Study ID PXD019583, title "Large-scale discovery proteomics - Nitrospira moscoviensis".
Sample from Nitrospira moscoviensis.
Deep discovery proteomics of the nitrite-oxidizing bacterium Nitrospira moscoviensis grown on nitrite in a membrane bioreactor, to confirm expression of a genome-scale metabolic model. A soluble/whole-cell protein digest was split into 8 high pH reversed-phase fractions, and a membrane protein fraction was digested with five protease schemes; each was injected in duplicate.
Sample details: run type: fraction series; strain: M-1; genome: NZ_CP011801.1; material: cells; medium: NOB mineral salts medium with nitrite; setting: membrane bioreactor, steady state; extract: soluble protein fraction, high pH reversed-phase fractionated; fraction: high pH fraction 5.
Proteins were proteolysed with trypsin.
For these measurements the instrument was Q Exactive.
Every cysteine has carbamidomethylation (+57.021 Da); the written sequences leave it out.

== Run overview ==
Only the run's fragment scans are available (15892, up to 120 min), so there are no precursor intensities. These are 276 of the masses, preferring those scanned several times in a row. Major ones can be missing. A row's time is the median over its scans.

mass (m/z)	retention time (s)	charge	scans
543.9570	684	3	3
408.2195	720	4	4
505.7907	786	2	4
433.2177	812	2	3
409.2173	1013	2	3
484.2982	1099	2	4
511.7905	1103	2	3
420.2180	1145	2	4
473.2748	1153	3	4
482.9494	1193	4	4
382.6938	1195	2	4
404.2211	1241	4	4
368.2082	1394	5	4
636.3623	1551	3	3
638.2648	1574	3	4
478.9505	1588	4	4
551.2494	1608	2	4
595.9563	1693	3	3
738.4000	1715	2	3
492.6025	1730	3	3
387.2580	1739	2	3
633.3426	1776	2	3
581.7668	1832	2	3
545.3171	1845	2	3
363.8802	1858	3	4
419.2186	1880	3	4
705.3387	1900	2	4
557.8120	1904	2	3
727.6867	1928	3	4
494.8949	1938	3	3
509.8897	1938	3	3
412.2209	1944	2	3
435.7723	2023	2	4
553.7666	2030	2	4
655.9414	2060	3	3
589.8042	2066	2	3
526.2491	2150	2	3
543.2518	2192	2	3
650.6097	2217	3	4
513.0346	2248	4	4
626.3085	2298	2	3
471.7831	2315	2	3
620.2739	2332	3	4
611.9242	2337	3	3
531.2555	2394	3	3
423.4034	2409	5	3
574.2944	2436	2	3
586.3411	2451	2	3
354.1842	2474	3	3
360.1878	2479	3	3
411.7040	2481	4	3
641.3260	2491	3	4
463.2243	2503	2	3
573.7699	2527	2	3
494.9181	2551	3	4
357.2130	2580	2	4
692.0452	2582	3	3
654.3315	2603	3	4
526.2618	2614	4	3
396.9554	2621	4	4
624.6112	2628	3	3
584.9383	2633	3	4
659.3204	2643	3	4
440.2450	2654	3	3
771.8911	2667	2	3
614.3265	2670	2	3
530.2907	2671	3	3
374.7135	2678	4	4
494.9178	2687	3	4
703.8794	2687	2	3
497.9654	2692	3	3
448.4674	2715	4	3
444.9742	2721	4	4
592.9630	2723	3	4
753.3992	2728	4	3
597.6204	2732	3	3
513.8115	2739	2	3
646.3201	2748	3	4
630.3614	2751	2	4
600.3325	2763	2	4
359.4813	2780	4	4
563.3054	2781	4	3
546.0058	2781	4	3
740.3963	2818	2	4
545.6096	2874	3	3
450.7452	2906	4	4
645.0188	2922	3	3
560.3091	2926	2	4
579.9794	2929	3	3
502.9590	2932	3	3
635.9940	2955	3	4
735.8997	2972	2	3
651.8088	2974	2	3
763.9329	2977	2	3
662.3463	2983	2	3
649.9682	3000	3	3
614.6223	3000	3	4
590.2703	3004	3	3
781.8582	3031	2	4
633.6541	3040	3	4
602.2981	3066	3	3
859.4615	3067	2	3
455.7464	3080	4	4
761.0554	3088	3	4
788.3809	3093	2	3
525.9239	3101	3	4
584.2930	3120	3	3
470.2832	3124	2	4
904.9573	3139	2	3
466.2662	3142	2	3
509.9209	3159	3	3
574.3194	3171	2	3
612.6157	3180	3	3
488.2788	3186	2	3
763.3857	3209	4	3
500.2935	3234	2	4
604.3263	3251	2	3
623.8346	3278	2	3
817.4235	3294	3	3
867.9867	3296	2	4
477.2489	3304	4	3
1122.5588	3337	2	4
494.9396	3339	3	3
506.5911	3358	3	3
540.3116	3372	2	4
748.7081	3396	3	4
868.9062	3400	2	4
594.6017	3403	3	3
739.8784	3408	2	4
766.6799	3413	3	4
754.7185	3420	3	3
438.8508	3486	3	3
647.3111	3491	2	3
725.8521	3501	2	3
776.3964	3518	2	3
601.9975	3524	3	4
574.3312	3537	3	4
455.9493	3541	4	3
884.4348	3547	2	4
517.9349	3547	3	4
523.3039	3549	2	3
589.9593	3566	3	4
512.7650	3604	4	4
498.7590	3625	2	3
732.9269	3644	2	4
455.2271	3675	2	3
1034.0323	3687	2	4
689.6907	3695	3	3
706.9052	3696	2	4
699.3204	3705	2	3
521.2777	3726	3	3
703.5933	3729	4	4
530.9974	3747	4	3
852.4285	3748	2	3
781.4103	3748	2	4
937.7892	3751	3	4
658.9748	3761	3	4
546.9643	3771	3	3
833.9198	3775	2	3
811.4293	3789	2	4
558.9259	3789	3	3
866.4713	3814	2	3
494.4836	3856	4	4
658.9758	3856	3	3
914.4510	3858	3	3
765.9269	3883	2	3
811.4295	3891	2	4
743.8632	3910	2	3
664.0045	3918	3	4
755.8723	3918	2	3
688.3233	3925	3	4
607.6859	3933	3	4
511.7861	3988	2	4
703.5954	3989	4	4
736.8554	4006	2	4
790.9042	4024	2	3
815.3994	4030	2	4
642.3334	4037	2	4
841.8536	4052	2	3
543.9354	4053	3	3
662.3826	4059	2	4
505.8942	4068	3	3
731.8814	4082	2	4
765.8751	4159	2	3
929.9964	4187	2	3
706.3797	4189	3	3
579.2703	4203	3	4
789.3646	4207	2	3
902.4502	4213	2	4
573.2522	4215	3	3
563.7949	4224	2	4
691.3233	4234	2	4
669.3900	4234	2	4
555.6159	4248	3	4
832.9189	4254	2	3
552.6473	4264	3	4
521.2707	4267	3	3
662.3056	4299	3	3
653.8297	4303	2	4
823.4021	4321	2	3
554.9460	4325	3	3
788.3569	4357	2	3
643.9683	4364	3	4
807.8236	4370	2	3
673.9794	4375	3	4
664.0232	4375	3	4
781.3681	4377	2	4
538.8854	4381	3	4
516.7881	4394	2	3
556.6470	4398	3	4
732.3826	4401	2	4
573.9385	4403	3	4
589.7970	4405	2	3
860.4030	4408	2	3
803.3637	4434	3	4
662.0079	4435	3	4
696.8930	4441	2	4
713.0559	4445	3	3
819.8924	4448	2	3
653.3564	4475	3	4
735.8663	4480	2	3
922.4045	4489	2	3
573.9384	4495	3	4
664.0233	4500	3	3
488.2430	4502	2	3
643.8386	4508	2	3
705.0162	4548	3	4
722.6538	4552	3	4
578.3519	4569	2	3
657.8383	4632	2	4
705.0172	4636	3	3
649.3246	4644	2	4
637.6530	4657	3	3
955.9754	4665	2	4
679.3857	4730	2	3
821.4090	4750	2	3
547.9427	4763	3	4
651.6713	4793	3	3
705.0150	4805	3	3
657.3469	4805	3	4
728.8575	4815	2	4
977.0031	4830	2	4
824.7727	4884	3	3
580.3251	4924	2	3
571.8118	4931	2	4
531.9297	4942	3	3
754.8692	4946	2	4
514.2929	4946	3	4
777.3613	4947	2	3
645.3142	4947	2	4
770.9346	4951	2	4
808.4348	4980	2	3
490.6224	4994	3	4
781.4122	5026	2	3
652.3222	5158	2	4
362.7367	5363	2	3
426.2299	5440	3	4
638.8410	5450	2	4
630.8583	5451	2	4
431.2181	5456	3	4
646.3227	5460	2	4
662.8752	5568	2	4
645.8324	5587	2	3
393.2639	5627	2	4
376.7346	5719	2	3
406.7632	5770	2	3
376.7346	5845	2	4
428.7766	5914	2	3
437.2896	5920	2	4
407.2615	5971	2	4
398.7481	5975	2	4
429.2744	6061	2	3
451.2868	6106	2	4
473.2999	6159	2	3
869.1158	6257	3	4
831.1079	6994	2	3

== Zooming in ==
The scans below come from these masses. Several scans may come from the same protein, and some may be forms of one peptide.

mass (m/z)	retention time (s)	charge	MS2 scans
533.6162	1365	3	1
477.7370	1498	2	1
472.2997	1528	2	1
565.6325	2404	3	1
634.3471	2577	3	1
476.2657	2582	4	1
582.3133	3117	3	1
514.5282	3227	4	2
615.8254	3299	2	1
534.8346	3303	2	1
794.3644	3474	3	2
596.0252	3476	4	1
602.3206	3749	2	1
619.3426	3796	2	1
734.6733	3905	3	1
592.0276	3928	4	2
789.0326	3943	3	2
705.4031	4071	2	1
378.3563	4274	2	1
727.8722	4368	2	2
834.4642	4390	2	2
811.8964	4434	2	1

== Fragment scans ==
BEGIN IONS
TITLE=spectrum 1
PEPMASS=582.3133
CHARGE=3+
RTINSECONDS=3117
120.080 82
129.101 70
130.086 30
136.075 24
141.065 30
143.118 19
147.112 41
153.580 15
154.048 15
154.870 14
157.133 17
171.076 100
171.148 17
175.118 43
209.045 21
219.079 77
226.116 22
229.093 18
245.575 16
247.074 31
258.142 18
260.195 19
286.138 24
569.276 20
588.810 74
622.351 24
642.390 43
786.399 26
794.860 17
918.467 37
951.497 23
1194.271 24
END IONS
Leading candidate: ADVLAVPQDGHPITVGR (confidence 90%)
Source protein: Putative Hydrolase with N-terminal DNA-binding domain (NITMOv2_4601, A0A0K2GJ50)
Assigned peaks: y1 = 175.118, a3 = 258.142, b3 = 286.138, y11++ = 588.810, y6 = 642.390, y9 = 951.497

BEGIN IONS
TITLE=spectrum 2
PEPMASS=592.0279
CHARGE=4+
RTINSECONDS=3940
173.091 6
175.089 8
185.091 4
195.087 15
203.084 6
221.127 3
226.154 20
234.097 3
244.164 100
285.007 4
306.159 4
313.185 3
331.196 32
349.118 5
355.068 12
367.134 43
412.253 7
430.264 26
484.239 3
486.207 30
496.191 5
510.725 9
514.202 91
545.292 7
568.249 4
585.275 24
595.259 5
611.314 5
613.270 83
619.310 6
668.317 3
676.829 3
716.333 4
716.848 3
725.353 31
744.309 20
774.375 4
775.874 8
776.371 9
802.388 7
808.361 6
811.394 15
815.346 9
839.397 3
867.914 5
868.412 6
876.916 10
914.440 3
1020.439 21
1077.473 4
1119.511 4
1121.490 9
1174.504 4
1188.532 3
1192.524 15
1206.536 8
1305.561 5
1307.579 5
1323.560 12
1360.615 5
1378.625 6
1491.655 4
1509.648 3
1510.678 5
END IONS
Leading candidate: HGGDFVMATPDRIEYMDVSPK (confidence 99%)
Source protein: DNA-directed RNA polymerase subunit beta (rpoB, A0A0K2GAJ6)
Assigned peaks: internal-AT = 173.091, internal-MA-CO = 175.089, internal-SP = 185.091, b2 = 195.087, internal-MA = 203.084, y2-H2O = 226.154, b3-H2O = 234.097, y2 = 244.164, y3-H2O = 313.185, y3 = 331.196, b4 = 367.134, y4-H2O = 412.253, y4 = 430.264, a5 = 486.207, b5-H2O = 496.191, b5 = 514.202, y5 = 545.292, a6 = 585.275, b6-H2O = 595.259, internal-PDRIE = 611.314, b6 = 613.270, y10++ = 619.310, y11-NH3++ = 668.317, y11++ = 676.829, y12++ = 725.353, b7 = 744.309, internal-PDRIEY = 774.375, y13++ = 775.874, y13++ isotope = 776.371, y14-H2O++ = 802.388, y14++ = 811.394, b8 = 815.346, y7 = 839.397, y15-H2O++ = 867.914, y15-H2O++ isotope = 868.412, y15++ = 876.916

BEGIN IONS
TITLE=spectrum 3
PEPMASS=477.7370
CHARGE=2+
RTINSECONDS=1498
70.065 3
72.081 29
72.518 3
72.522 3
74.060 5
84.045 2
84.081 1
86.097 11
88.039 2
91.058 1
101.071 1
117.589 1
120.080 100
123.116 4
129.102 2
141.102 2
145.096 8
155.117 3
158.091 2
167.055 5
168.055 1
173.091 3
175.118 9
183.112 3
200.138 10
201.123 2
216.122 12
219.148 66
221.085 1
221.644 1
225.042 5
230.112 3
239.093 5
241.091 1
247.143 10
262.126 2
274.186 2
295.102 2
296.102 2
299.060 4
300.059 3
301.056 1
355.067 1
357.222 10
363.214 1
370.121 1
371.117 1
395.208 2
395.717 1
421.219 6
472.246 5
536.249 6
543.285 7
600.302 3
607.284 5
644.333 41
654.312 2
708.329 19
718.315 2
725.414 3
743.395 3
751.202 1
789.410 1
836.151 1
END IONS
Leading candidate: FVTADM(+15.99)VR (confidence 99%)
Source protein: Bifunctional protein FolD (folD, A0A0K2G8C4)
Assigned peaks: imm(V) = 72.081, imm(T) = 74.060, imm(D) = 88.039, imm(F) = 120.080, internal-TA-CO = 145.096, y1-NH3 = 158.091, internal-TA = 173.091, y1 = 175.118, internal-VT-H2O = 183.112, internal-VT = 201.123, a2 = 219.148, b2 = 247.143, y2 = 274.186, y3-CH4SO = 357.222, y3 = 421.219, y4-CH4SO = 472.246, y4 = 536.249, y5-CH4SO = 543.285, y5 = 607.284, y6-CH4SO = 644.333, y6 = 708.329

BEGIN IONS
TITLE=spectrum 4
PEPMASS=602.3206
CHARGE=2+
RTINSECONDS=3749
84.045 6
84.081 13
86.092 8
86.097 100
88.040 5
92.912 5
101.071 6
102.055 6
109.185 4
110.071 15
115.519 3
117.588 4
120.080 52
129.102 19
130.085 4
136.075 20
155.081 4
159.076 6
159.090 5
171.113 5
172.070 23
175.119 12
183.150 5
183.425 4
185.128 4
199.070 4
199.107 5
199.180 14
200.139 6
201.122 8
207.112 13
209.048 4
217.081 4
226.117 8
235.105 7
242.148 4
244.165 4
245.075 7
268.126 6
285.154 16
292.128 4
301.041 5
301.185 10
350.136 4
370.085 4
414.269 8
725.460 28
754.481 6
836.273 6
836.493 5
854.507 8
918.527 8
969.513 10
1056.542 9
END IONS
Leading candidate: FSDEPINLIR (confidence 90%)
Source protein: Uncharacterized protein (NITMOv2_4829, A0A0K2GKP8)
Assigned peaks: imm(E-H2O) = 84.045, imm(L/I) = 86.097, imm(D) = 88.040, imm(E) = 102.055, imm(F) = 120.080, y1 = 175.119, a2 = 207.112, internal-DE-CO = 217.081, b2 = 235.105, internal-DE = 245.075, b3 = 350.136, y6 = 725.460, y7-H2O = 836.493, y7 = 854.507
Looks chimeric with: NGLYGALVIGPK (2+, m/z 601.35): b2 = 172.070, y2 = 244.165, b3 = 285.154, y3 = 301.185, y4 = 414.269, y8 = 754.481

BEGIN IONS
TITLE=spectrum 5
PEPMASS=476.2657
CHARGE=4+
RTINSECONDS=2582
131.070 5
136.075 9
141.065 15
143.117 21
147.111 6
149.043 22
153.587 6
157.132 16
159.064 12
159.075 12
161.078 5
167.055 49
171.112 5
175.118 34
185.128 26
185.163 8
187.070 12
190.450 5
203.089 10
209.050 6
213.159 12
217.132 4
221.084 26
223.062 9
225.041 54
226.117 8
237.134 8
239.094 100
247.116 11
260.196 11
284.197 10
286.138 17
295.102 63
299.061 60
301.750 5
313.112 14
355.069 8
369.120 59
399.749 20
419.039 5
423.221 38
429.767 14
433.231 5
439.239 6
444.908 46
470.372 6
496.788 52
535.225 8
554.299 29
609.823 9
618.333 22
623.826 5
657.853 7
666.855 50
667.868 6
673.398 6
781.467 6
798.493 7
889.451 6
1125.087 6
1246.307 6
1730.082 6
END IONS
Leading candidate: ADVLAVPQDGHPITVGRR via the M+1 peak (confidence 90%)
Source protein: Putative Hydrolase with N-terminal DNA-binding domain (NITMOv2_4601, A0A0K2GJ50)
Assigned peaks: a2 = 159.075, y1 = 175.118, b2 = 187.070, internal-VLA = 284.197, b3 = 286.138, y7++ = 399.749, y12+++ = 444.908, y9++ = 496.788, internal-PQDGH = 535.225, y10++ = 554.299, y11-NH3++ = 609.823, y11++ = 618.333, y12-H2O++ = 657.853, y12++ = 666.855, y7-NH3 = 781.467, y7 = 798.493

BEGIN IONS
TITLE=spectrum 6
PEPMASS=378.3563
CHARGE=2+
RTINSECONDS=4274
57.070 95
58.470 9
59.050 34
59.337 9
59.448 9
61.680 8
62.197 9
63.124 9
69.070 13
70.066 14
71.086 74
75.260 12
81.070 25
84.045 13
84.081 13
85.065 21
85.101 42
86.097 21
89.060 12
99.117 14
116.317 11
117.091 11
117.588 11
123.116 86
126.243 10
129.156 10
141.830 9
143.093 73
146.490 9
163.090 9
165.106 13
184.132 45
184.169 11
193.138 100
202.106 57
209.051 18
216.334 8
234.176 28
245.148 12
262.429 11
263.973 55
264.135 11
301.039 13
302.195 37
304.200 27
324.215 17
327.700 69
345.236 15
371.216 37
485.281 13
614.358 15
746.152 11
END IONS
Leading candidate: no confident match

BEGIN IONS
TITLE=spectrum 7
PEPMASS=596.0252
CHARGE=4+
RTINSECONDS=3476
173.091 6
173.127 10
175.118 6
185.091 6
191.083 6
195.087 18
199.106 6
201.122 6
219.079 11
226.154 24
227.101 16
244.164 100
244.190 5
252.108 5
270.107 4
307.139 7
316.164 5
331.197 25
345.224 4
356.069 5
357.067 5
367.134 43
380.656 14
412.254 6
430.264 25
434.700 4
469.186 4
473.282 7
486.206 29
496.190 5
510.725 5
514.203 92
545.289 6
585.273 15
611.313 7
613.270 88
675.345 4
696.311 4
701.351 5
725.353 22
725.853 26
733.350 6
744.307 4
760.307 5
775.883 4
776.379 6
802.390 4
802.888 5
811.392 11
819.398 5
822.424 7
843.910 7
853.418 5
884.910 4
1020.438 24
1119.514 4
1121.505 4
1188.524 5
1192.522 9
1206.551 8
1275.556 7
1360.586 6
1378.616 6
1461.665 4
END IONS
Compared with scan 2, this peptide measures about 15.99 Da heavier. The peaks in common include that scan's b6, y2, y3, y4, y5, y12++, y13++ and y14++. Moved by the same mass, divided by the ion's charge: scan 2's b7 to 760.307, y15++ to 884.910.
Leading candidate: HGGDFVM(+15.99)ATPDRIEYMDVSPK (confidence 99%)
Source protein: DNA-directed RNA polymerase subunit beta (rpoB, A0A0K2GAJ6)
Assigned peaks: internal-AT = 173.091, internal-SP = 185.091, internal-M(+15.99)A-CO = 191.083, b2 = 195.087, internal-TP = 199.106, internal-M(+15.99)A = 219.079, y2-H2O = 226.154, y2 = 244.164, b3 = 252.108, b6++ = 307.139, y3 = 331.197, b4 = 367.134, b7++ = 380.656, y4-H2O = 412.254, y4 = 430.264, a5 = 486.206, b5-H2O = 496.190, b5 = 514.203, y5 = 545.289, a6 = 585.273, internal-PDRIE = 611.313, b6 = 613.270, b7-CH4SO = 696.311, y12++ = 725.353, y12++ isotope = 725.853, b7 = 760.307, y13++ = 775.883, y13++ isotope = 776.379, y14-H2O++ = 802.390, y14-NH3++ = 802.888, y14++ = 811.392, y15++ = 884.910

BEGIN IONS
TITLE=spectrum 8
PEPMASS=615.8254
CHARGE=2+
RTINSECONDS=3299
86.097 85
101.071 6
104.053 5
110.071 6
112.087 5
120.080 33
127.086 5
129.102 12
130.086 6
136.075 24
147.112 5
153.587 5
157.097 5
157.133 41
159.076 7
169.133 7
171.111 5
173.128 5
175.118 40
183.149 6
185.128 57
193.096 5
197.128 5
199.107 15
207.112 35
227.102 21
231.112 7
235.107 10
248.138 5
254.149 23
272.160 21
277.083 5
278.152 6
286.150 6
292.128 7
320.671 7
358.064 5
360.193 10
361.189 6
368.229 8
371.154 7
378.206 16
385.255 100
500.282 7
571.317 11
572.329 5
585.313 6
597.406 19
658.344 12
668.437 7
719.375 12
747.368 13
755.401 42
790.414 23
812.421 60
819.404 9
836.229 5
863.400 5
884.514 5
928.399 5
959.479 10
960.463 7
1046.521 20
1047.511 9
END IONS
Leading candidate: LASFGPSADPLR (confidence 99%)
Source protein: Geranylgeranyl pyrophosphate synthase, chloroplastic (GGPS, A0A0K2G8U0)
Assigned peaks: imm(L/I) = 86.097, imm(R-NH3) = 112.087, imm(F) = 120.080, a2 = 157.133, internal-AS = 159.076, y1 = 175.118, b2 = 185.128, internal-SF-CO = 207.112, internal-SF = 235.107, b3-H2O = 254.149, b3 = 272.160, internal-SFG = 292.128, y6-H2O++ = 320.671, y3-NH3 = 368.229, internal-PSAD = 371.154, y7++ = 378.206, y3 = 385.255, y4 = 500.282, y5 = 571.317, y6 = 658.344, y7 = 755.401, y8 = 812.421, y10 = 1046.521

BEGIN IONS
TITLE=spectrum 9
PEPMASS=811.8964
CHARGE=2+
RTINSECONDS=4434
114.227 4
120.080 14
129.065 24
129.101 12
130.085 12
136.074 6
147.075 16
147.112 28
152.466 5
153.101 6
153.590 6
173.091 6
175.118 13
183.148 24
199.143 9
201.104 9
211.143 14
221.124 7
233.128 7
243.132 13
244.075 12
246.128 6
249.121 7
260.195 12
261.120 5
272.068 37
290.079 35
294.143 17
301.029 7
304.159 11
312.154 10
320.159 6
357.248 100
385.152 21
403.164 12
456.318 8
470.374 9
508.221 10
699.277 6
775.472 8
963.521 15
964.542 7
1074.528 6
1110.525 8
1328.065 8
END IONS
Leading candidate: ECLEQGMTFAVPLK (confidence 99%)
Source protein: DNA-directed RNA polymerase subunit beta (rpoB, A0A0K2GAJ6)
Assigned peaks: imm(F) = 120.080, y1-H2O = 129.101, y1-NH3 = 130.085, y1 = 147.112, internal-PL-CO = 183.148, internal-PL = 211.143, internal-LE = 243.132, internal-TF = 249.121, y2 = 260.195, b2-H2O = 272.068, b2 = 290.079, internal-TFA = 320.159, y3 = 357.248, b3-H2O = 385.152, b3 = 403.164, y4 = 456.318, b6-H2O = 699.277, y7 = 775.472, y9 = 963.521

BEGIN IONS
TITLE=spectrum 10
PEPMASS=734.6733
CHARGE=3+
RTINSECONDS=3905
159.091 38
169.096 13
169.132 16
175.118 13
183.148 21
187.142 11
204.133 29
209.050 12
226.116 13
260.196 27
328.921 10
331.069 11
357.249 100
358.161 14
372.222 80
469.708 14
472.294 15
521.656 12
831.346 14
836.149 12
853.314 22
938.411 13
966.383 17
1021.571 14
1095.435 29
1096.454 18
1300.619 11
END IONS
Leading candidate: YDERECLEQGM(+15.99)TFAVPLK (confidence 90%)
Source protein: DNA-directed RNA polymerase subunit beta (rpoB, A0A0K2GAJ6)
Assigned peaks: y2 = 260.196, y3 = 357.249, b6 = 853.314, b7 = 966.383, b8 = 1095.435

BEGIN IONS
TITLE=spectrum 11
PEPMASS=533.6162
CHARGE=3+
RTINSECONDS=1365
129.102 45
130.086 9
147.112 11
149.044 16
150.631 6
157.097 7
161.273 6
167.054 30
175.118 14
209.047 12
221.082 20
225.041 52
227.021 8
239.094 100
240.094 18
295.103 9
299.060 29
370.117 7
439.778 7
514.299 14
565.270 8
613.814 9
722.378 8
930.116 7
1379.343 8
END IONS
Leading candidate: unidentified

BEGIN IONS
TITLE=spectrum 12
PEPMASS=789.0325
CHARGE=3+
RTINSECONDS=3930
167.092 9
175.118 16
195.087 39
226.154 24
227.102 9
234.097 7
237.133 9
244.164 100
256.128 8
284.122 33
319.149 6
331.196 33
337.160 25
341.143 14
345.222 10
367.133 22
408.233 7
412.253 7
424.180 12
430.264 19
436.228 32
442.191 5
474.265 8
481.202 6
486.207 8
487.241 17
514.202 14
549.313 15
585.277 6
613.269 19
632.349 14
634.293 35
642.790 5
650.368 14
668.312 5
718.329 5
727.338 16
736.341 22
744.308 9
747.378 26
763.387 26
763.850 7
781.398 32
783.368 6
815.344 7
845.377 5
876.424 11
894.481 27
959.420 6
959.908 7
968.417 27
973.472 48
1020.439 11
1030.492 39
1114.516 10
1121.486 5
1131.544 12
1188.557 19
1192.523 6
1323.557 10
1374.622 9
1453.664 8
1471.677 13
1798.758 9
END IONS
Same neutral mass as scan 2, at another charge and at about the same time. The peaks in common include that scan's b4, b5, b6, b7, b8, y2, y3 and y4.
Leading candidate: HGGDFVMATPDRIEYMDVSPK (confidence 99%)
Source protein: DNA-directed RNA polymerase subunit beta (rpoB, A0A0K2GAJ6)
Assigned peaks: a2 = 167.092, b2 = 195.087, y2-H2O = 226.154, b3-H2O = 234.097, y2 = 244.164, y3 = 331.196, b4 = 367.133, y4-H2O = 412.253, y4 = 430.264, a5 = 486.207, b5 = 514.202, a6 = 585.277, b6 = 613.269, b12++ = 642.790, y11-NH3++ = 668.312, b7 = 744.308, b14++ = 763.850, b8 = 815.344, b15++ = 845.377, b17-H2O++ = 959.420, b17-NH3++ = 959.908, b17++ = 968.417, y20++ = 1114.516
Looks chimeric with: AQHVITMIPGEGTGPEICEAVR (3+, m/z 789.06): y1 = 175.118, b3 = 337.160, y3 = 345.222, b4 = 436.228, y4 = 474.265, b5 = 549.313, y5 = 634.293, y6 = 747.378, b7 = 781.398, y7 = 876.424, b8 = 894.481, y8 = 973.472, y9 = 1030.492, y10 = 1131.544, y11 = 1188.557, y13 = 1374.622, y14 = 1471.677

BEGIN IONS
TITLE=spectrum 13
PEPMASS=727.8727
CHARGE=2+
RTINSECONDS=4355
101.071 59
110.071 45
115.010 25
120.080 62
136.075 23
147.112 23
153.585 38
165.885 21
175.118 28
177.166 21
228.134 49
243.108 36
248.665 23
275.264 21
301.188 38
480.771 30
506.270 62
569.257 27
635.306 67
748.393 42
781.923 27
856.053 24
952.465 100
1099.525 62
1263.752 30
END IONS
Leading candidate: INQFGFIEAPYR (confidence 90%)
Source protein: DNA-directed RNA polymerase subunit beta (rpoB, A0A0K2GAJ6)
Assigned peaks: imm(Q) = 101.071, imm(F) = 120.080, imm(Y) = 136.075, y1 = 175.118, b2 = 228.134, y4 = 506.270, y5 = 635.306, y6 = 748.393

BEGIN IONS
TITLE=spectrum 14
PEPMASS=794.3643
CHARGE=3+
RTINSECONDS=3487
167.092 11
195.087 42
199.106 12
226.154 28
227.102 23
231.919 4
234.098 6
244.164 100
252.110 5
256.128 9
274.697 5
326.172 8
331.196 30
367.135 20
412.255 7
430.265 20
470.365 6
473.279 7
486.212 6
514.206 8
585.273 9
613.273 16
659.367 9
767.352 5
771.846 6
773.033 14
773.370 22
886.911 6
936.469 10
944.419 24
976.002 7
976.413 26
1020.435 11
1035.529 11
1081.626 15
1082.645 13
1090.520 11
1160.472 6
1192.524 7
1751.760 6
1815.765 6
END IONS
Same neutral mass as scan 7, at another charge and at about the same time. The peaks in common include scan 7's b2, b3, b4, b5, b6, y2, y3 and y4.
Leading candidate: HGGDFVM(+15.99)ATPDRIEYMDVSPK (confidence 85%); else HGGDFVMATPDRIEYM(+15.99)DVSPK (confidence 5%)
Source protein: DNA-directed RNA polymerase subunit beta (rpoB, A0A0K2GAJ6)
Assigned peaks (top candidate): a2 = 167.092, b2 = 195.087, internal-TP = 199.106, y2-H2O = 226.154, b3-H2O = 234.098, y2 = 244.164, b3 = 252.110, y3 = 331.196, b4 = 367.135, y4-H2O = 412.255, y4 = 430.265, a5 = 486.212, b5 = 514.206, a6 = 585.273, b6 = 613.273, y13-NH3++ = 767.352, b14++ = 771.846, precursor-CH4SO+++ = 773.033, precursor-CH4SO+++ isotope = 773.370, b17++ = 976.413

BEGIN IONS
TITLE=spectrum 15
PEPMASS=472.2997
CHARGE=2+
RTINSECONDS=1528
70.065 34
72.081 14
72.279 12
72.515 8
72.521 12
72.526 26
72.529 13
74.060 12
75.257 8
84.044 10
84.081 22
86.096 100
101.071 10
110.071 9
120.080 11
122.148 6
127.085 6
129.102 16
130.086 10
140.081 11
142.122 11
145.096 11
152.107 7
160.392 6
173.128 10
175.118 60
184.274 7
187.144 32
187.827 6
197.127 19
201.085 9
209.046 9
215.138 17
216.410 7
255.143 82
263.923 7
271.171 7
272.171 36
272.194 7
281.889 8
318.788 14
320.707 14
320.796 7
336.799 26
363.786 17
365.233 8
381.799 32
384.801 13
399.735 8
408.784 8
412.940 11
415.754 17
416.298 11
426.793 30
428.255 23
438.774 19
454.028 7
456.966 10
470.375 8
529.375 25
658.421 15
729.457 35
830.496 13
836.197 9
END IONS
Leading candidate: LTAEILKR (confidence 99%)
Source protein: DNA-directed RNA polymerase subunit beta (rpoB, A0A0K2GAJ6)
Assigned peaks: imm(T) = 74.060, imm(E-H2O) = 84.044, imm(K-NH3) = 84.081, imm(L/I) = 86.096, y1 = 175.118, a2 = 187.144, b2-H2O = 197.127, b2 = 215.138, y5-H2O++ = 320.707, y6++ = 365.233, y7++ = 415.754, y3 = 416.298, y4 = 529.375, y5 = 658.421, y6 = 729.457, y7 = 830.496

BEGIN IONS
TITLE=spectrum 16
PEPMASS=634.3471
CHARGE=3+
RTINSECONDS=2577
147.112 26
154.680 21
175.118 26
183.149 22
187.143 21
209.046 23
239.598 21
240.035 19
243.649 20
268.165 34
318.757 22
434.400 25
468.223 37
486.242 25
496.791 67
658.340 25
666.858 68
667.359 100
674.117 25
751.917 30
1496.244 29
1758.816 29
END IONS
Leading candidate: ADVLAVPQDGHPITVGRR (confidence 60%); else other (confidence 40%)
Source protein: Putative Hydrolase with N-terminal DNA-binding domain (NITMOv2_4601, A0A0K2GJ50), if the peptide is right
Assigned peaks: y1 = 175.118, internal-AVP = 268.165, y9++ = 496.791, y12-NH3++ = 658.340, y12++ = 666.858, y12++ isotope = 667.359, y14++ = 751.917

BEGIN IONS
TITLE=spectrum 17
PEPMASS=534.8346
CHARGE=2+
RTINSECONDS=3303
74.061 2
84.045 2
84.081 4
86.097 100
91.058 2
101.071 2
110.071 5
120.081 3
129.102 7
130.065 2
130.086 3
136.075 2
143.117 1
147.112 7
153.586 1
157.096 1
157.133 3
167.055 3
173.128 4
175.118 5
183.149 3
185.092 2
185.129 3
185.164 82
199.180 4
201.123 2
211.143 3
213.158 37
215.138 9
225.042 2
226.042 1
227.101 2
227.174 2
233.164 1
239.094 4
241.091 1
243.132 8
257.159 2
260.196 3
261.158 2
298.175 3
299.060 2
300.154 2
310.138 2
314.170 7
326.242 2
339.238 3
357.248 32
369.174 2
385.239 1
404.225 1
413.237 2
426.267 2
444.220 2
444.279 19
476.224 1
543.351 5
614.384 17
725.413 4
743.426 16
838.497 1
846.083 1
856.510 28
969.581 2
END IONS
Leading candidate: VILEAVSPLK (confidence 99%)
Source protein: Bifunctional protein FolD (folD, A0A0K2G8C4)
Assigned peaks: imm(E-H2O) = 84.045, imm(K-NH3) = 84.081, imm(L/I) = 86.097, y1-H2O = 129.102, y1-NH3 = 130.086, y1 = 147.112, internal-SP-CO = 157.096, internal-PL-CO = 183.149, internal-SP = 185.092, a2 = 185.164, internal-IL-CO = 199.180, internal-PL = 211.143, b2 = 213.158, internal-LE-CO = 215.138, internal-IL = 227.174, internal-LE = 243.132, y2 = 260.196, internal-SPL = 298.175, internal-EAV = 300.154, internal-LEA = 314.170, b3 = 326.242, y3-H2O = 339.238, y3 = 357.248, internal-LEAV = 413.237, y4-H2O = 426.267, y4 = 444.279, y5 = 543.351, y6 = 614.384, y7-H2O = 725.413, y7 = 743.426, y8-H2O = 838.497, y8 = 856.510

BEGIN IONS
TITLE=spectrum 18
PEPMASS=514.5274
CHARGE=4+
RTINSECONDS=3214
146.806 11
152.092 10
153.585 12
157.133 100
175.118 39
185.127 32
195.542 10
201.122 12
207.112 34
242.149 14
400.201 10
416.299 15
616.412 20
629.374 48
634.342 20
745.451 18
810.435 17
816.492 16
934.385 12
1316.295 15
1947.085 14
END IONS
Leading candidate: AIAYQQLHDQAAESILKR (confidence 90%)
Source protein: DNA-3-methyladenine glycosylase II (mag, A0A0K2G7B4)
Assigned peaks: a2 = 157.133, y1 = 175.118, b2 = 185.127, internal-SI = 201.122, internal-QL = 242.149, y3 = 416.299, y5 = 616.412, y11++ = 634.342, y6 = 745.451, y14-NH3++ = 810.435, y7 = 816.492

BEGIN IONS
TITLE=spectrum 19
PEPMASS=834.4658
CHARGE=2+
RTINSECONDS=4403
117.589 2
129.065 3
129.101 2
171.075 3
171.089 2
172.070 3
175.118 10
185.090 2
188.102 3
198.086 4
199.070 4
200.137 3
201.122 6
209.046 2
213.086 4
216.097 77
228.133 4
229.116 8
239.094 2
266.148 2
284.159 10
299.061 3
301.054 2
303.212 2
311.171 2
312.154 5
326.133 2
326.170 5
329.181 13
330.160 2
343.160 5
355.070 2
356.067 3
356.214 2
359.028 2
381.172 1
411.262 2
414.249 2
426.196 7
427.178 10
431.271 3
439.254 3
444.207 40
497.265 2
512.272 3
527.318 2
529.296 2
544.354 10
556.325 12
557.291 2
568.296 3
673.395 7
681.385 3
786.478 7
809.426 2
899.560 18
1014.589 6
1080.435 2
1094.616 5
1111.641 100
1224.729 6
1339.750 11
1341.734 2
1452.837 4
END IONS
Leading candidate: TNIDIPDLIEIQKR (confidence 99%)
Source protein: DNA-directed RNA polymerase subunit beta (rpoB, A0A0K2GAJ6)
Assigned peaks: y1 = 175.118, internal-PD-CO = 185.090, a2 = 188.102, b2-H2O = 198.086, b2-NH3 = 199.070, internal-NI-CO = 200.137, internal-ID-CO = 201.122, internal-PD = 213.086, b2 = 216.097, internal-NI = 228.133, internal-ID = 229.116, y2 = 303.212, b3-H2O = 311.171, b3-NH3 = 312.154, internal-DIP = 326.170, b3 = 329.181, internal-NID = 343.160, internal-LIE = 356.214, b4-H2O = 426.196, b4-NH3 = 427.178, y3 = 431.271, internal-IDIP = 439.254, b4 = 444.207, a5 = 529.296, y4 = 544.354, y9++ = 556.325, b5 = 557.291, internal-PDLIE = 568.296, y5 = 673.395, y6 = 786.478, y7 = 899.560, y8 = 1014.589, y9-NH3 = 1094.616, y9 = 1111.641, y10 = 1224.729, y11 = 1339.750, y12 = 1452.837

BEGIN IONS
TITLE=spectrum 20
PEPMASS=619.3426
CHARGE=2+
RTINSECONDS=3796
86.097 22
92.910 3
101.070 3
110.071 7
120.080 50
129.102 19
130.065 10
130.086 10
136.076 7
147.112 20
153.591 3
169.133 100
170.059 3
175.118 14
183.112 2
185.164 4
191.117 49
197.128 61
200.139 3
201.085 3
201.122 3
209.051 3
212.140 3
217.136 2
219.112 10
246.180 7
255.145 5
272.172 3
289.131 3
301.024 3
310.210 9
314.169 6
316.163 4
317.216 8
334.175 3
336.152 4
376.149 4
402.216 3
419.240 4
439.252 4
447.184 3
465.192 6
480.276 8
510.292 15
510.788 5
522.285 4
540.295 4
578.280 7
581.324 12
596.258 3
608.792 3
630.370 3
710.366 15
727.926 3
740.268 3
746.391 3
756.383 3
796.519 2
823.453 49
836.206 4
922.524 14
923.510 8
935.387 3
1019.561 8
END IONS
Leading candidate: AFPVIETYAVK (confidence 99%)
Source protein: Polyamine aminopropyltransferase (speE, A0A0K2GJR7)
Assigned peaks: imm(L/I) = 86.097, imm(F) = 120.080, y1-H2O = 129.102, y1-NH3 = 130.086, imm(Y) = 136.076, y1 = 147.112, internal-PV-CO = 169.133, a2 = 191.117, internal-PV = 197.128, b2 = 219.112, y2 = 246.180, internal-PVI = 310.210, b3 = 316.163, y3 = 317.216, internal-YAV = 334.175, internal-TYA = 336.152, internal-PVIE = 439.252, internal-ETYA = 465.192, y4 = 480.276, y9++ = 510.292, y5 = 581.324, y6 = 710.366, y7 = 823.453, y8 = 922.524, y9 = 1019.561

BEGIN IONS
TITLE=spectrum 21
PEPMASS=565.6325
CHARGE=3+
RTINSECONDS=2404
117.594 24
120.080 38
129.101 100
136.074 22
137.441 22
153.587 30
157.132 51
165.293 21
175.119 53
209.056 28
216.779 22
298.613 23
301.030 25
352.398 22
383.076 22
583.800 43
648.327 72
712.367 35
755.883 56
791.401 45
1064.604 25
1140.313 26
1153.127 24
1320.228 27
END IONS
Leading candidate: IASKEEAMVEIYRR (confidence 90%)
Source protein: DNA-directed RNA polymerase subunit beta (rpoB, A0A0K2GAJ6)
Assigned peaks: imm(Y) = 136.074, a2 = 157.132, y1 = 175.119, y9++ = 583.800, y10++ = 648.327, y11++ = 712.367, y12++ = 755.883, y13++ = 791.401

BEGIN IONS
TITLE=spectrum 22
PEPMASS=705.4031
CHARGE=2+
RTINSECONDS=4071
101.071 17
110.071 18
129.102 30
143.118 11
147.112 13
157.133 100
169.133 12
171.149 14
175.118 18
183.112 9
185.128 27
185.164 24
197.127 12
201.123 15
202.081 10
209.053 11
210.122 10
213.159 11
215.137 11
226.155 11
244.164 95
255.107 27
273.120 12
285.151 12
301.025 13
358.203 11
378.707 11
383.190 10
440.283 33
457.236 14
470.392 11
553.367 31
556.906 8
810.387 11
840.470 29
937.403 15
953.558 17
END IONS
Leading candidate: ALGGSALTADLPVPK (confidence 99%)
Source protein: 7-cyano-7-deazaguanine synthase (queC, A0A0K2G9F9)
Assigned peaks: y1-H2O = 129.102, y1 = 147.112, a2 = 157.133, internal-PV-CO = 169.133, b2 = 185.128, internal-PV = 197.127, internal-GGS = 202.081, internal-LT = 215.137, y2-H2O = 226.155, y2 = 244.164, y4 = 440.283, b6 = 457.236, y5 = 553.367, y8 = 840.470, y9 = 953.558

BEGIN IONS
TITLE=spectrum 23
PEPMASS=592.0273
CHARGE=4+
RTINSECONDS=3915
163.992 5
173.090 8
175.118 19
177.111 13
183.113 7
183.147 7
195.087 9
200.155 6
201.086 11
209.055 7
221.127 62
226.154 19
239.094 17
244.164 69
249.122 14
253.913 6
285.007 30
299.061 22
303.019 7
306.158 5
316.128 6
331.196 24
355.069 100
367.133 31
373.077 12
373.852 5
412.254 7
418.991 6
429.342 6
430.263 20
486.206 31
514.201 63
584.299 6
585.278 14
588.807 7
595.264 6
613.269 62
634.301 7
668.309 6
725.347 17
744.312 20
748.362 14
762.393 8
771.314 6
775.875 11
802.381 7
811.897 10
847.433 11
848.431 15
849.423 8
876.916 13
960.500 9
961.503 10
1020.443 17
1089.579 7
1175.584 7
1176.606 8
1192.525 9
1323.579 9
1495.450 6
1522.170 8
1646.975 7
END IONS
The same precursor as scan 2 and at about the same time. Recurring here: scan 2's b6, b7, y2, y3, y4, y12++, y13++ and y15++.
Leading candidate: HGGDFVMATPDRIEYMDVSPK (confidence 99%)
Source protein: DNA-directed RNA polymerase subunit beta (rpoB, A0A0K2GAJ6)
Assigned peaks: b2 = 195.087, y2-H2O = 226.154, y2 = 244.164, y3 = 331.196, b4 = 367.133, y4-H2O = 412.254, y4 = 430.263, a5 = 486.206, b5 = 514.201, a6 = 585.278, b6-H2O = 595.264, b6 = 613.269, y11-NH3++ = 668.309, y12++ = 725.347, b7 = 744.312, y13++ = 775.875, y14-H2O++ = 802.381, y15++ = 876.916

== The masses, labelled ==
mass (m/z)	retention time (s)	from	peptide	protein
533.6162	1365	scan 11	not assigned	-
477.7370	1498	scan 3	FVTADM(+15.99)VR	folD
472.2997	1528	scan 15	LTAEILKR	rpoB
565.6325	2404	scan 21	IASKEEAMVEIYRR	rpoB
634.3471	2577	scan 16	ADVLAVPQDGHPITVGRR (uncertain)	Putative Hydrolase with N-terminal DNA-binding domain (A0A0K2GJ50), if the peptide is right
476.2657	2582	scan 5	ADVLAVPQDGHPITVGRR via the M+1 peak	Putative Hydrolase with N-terminal DNA-binding domain (A0A0K2GJ50)
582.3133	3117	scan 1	ADVLAVPQDGHPITVGR	Putative Hydrolase with N-terminal DNA-binding domain (A0A0K2GJ50)
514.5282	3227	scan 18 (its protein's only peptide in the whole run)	AIAYQQLHDQAAESILKR	mag (rests on one peptide)
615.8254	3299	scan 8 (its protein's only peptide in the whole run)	LASFGPSADPLR	GGPS (rests on one peptide)
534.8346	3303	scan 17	VILEAVSPLK	folD
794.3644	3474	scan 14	HGGDFVM(+15.99)ATPDRIEYMDVSPK (site uncertain)	rpoB
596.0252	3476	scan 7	HGGDFVM(+15.99)ATPDRIEYMDVSPK	rpoB
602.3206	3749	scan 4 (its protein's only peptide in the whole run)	FSDEPINLIR	Uncharacterized protein (A0A0K2GKP8) (rests on one peptide)
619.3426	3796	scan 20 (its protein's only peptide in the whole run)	AFPVIETYAVK	speE (rests on one peptide)
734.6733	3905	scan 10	YDERECLEQGM(+15.99)TFAVPLK	rpoB
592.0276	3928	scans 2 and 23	HGGDFVMATPDRIEYMDVSPK	rpoB
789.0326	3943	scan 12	HGGDFVMATPDRIEYMDVSPK	rpoB
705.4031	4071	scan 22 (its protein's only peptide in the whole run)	ALGGSALTADLPVPK	queC (rests on one peptide)
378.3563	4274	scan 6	not assigned	-
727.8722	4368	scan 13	INQFGFIEAPYR	rpoB
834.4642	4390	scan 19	TNIDIPDLIEIQKR	rpoB
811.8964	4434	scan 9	ECLEQGMTFAVPLK	rpoB

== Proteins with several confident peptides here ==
- Scans 1 and 5: 2 peptides of Putative Hydrolase with N-terminal DNA-binding domain (NITMOv2_4601, A0A0K2GJ50). These scans cover residues 173-190 of its 280 residues. Scan 16 may belong here too.
- Scans 2, 7, 9, 10, 12, 13, 14, 15, 19, 21 and 23: 7 peptides of DNA-directed RNA polymerase subunit beta (rpoB, A0A0K2GAJ6). These scans cover residues 20-33, 84-101, 363-376, 588-599, 645-665 and 1012-1019 of its 1318 residues.
- Scans 3 and 17: 2 peptides of Bifunctional protein FolD (folD, A0A0K2G8C4). These scans cover residues 109-118 and 215-222 of its 286 residues.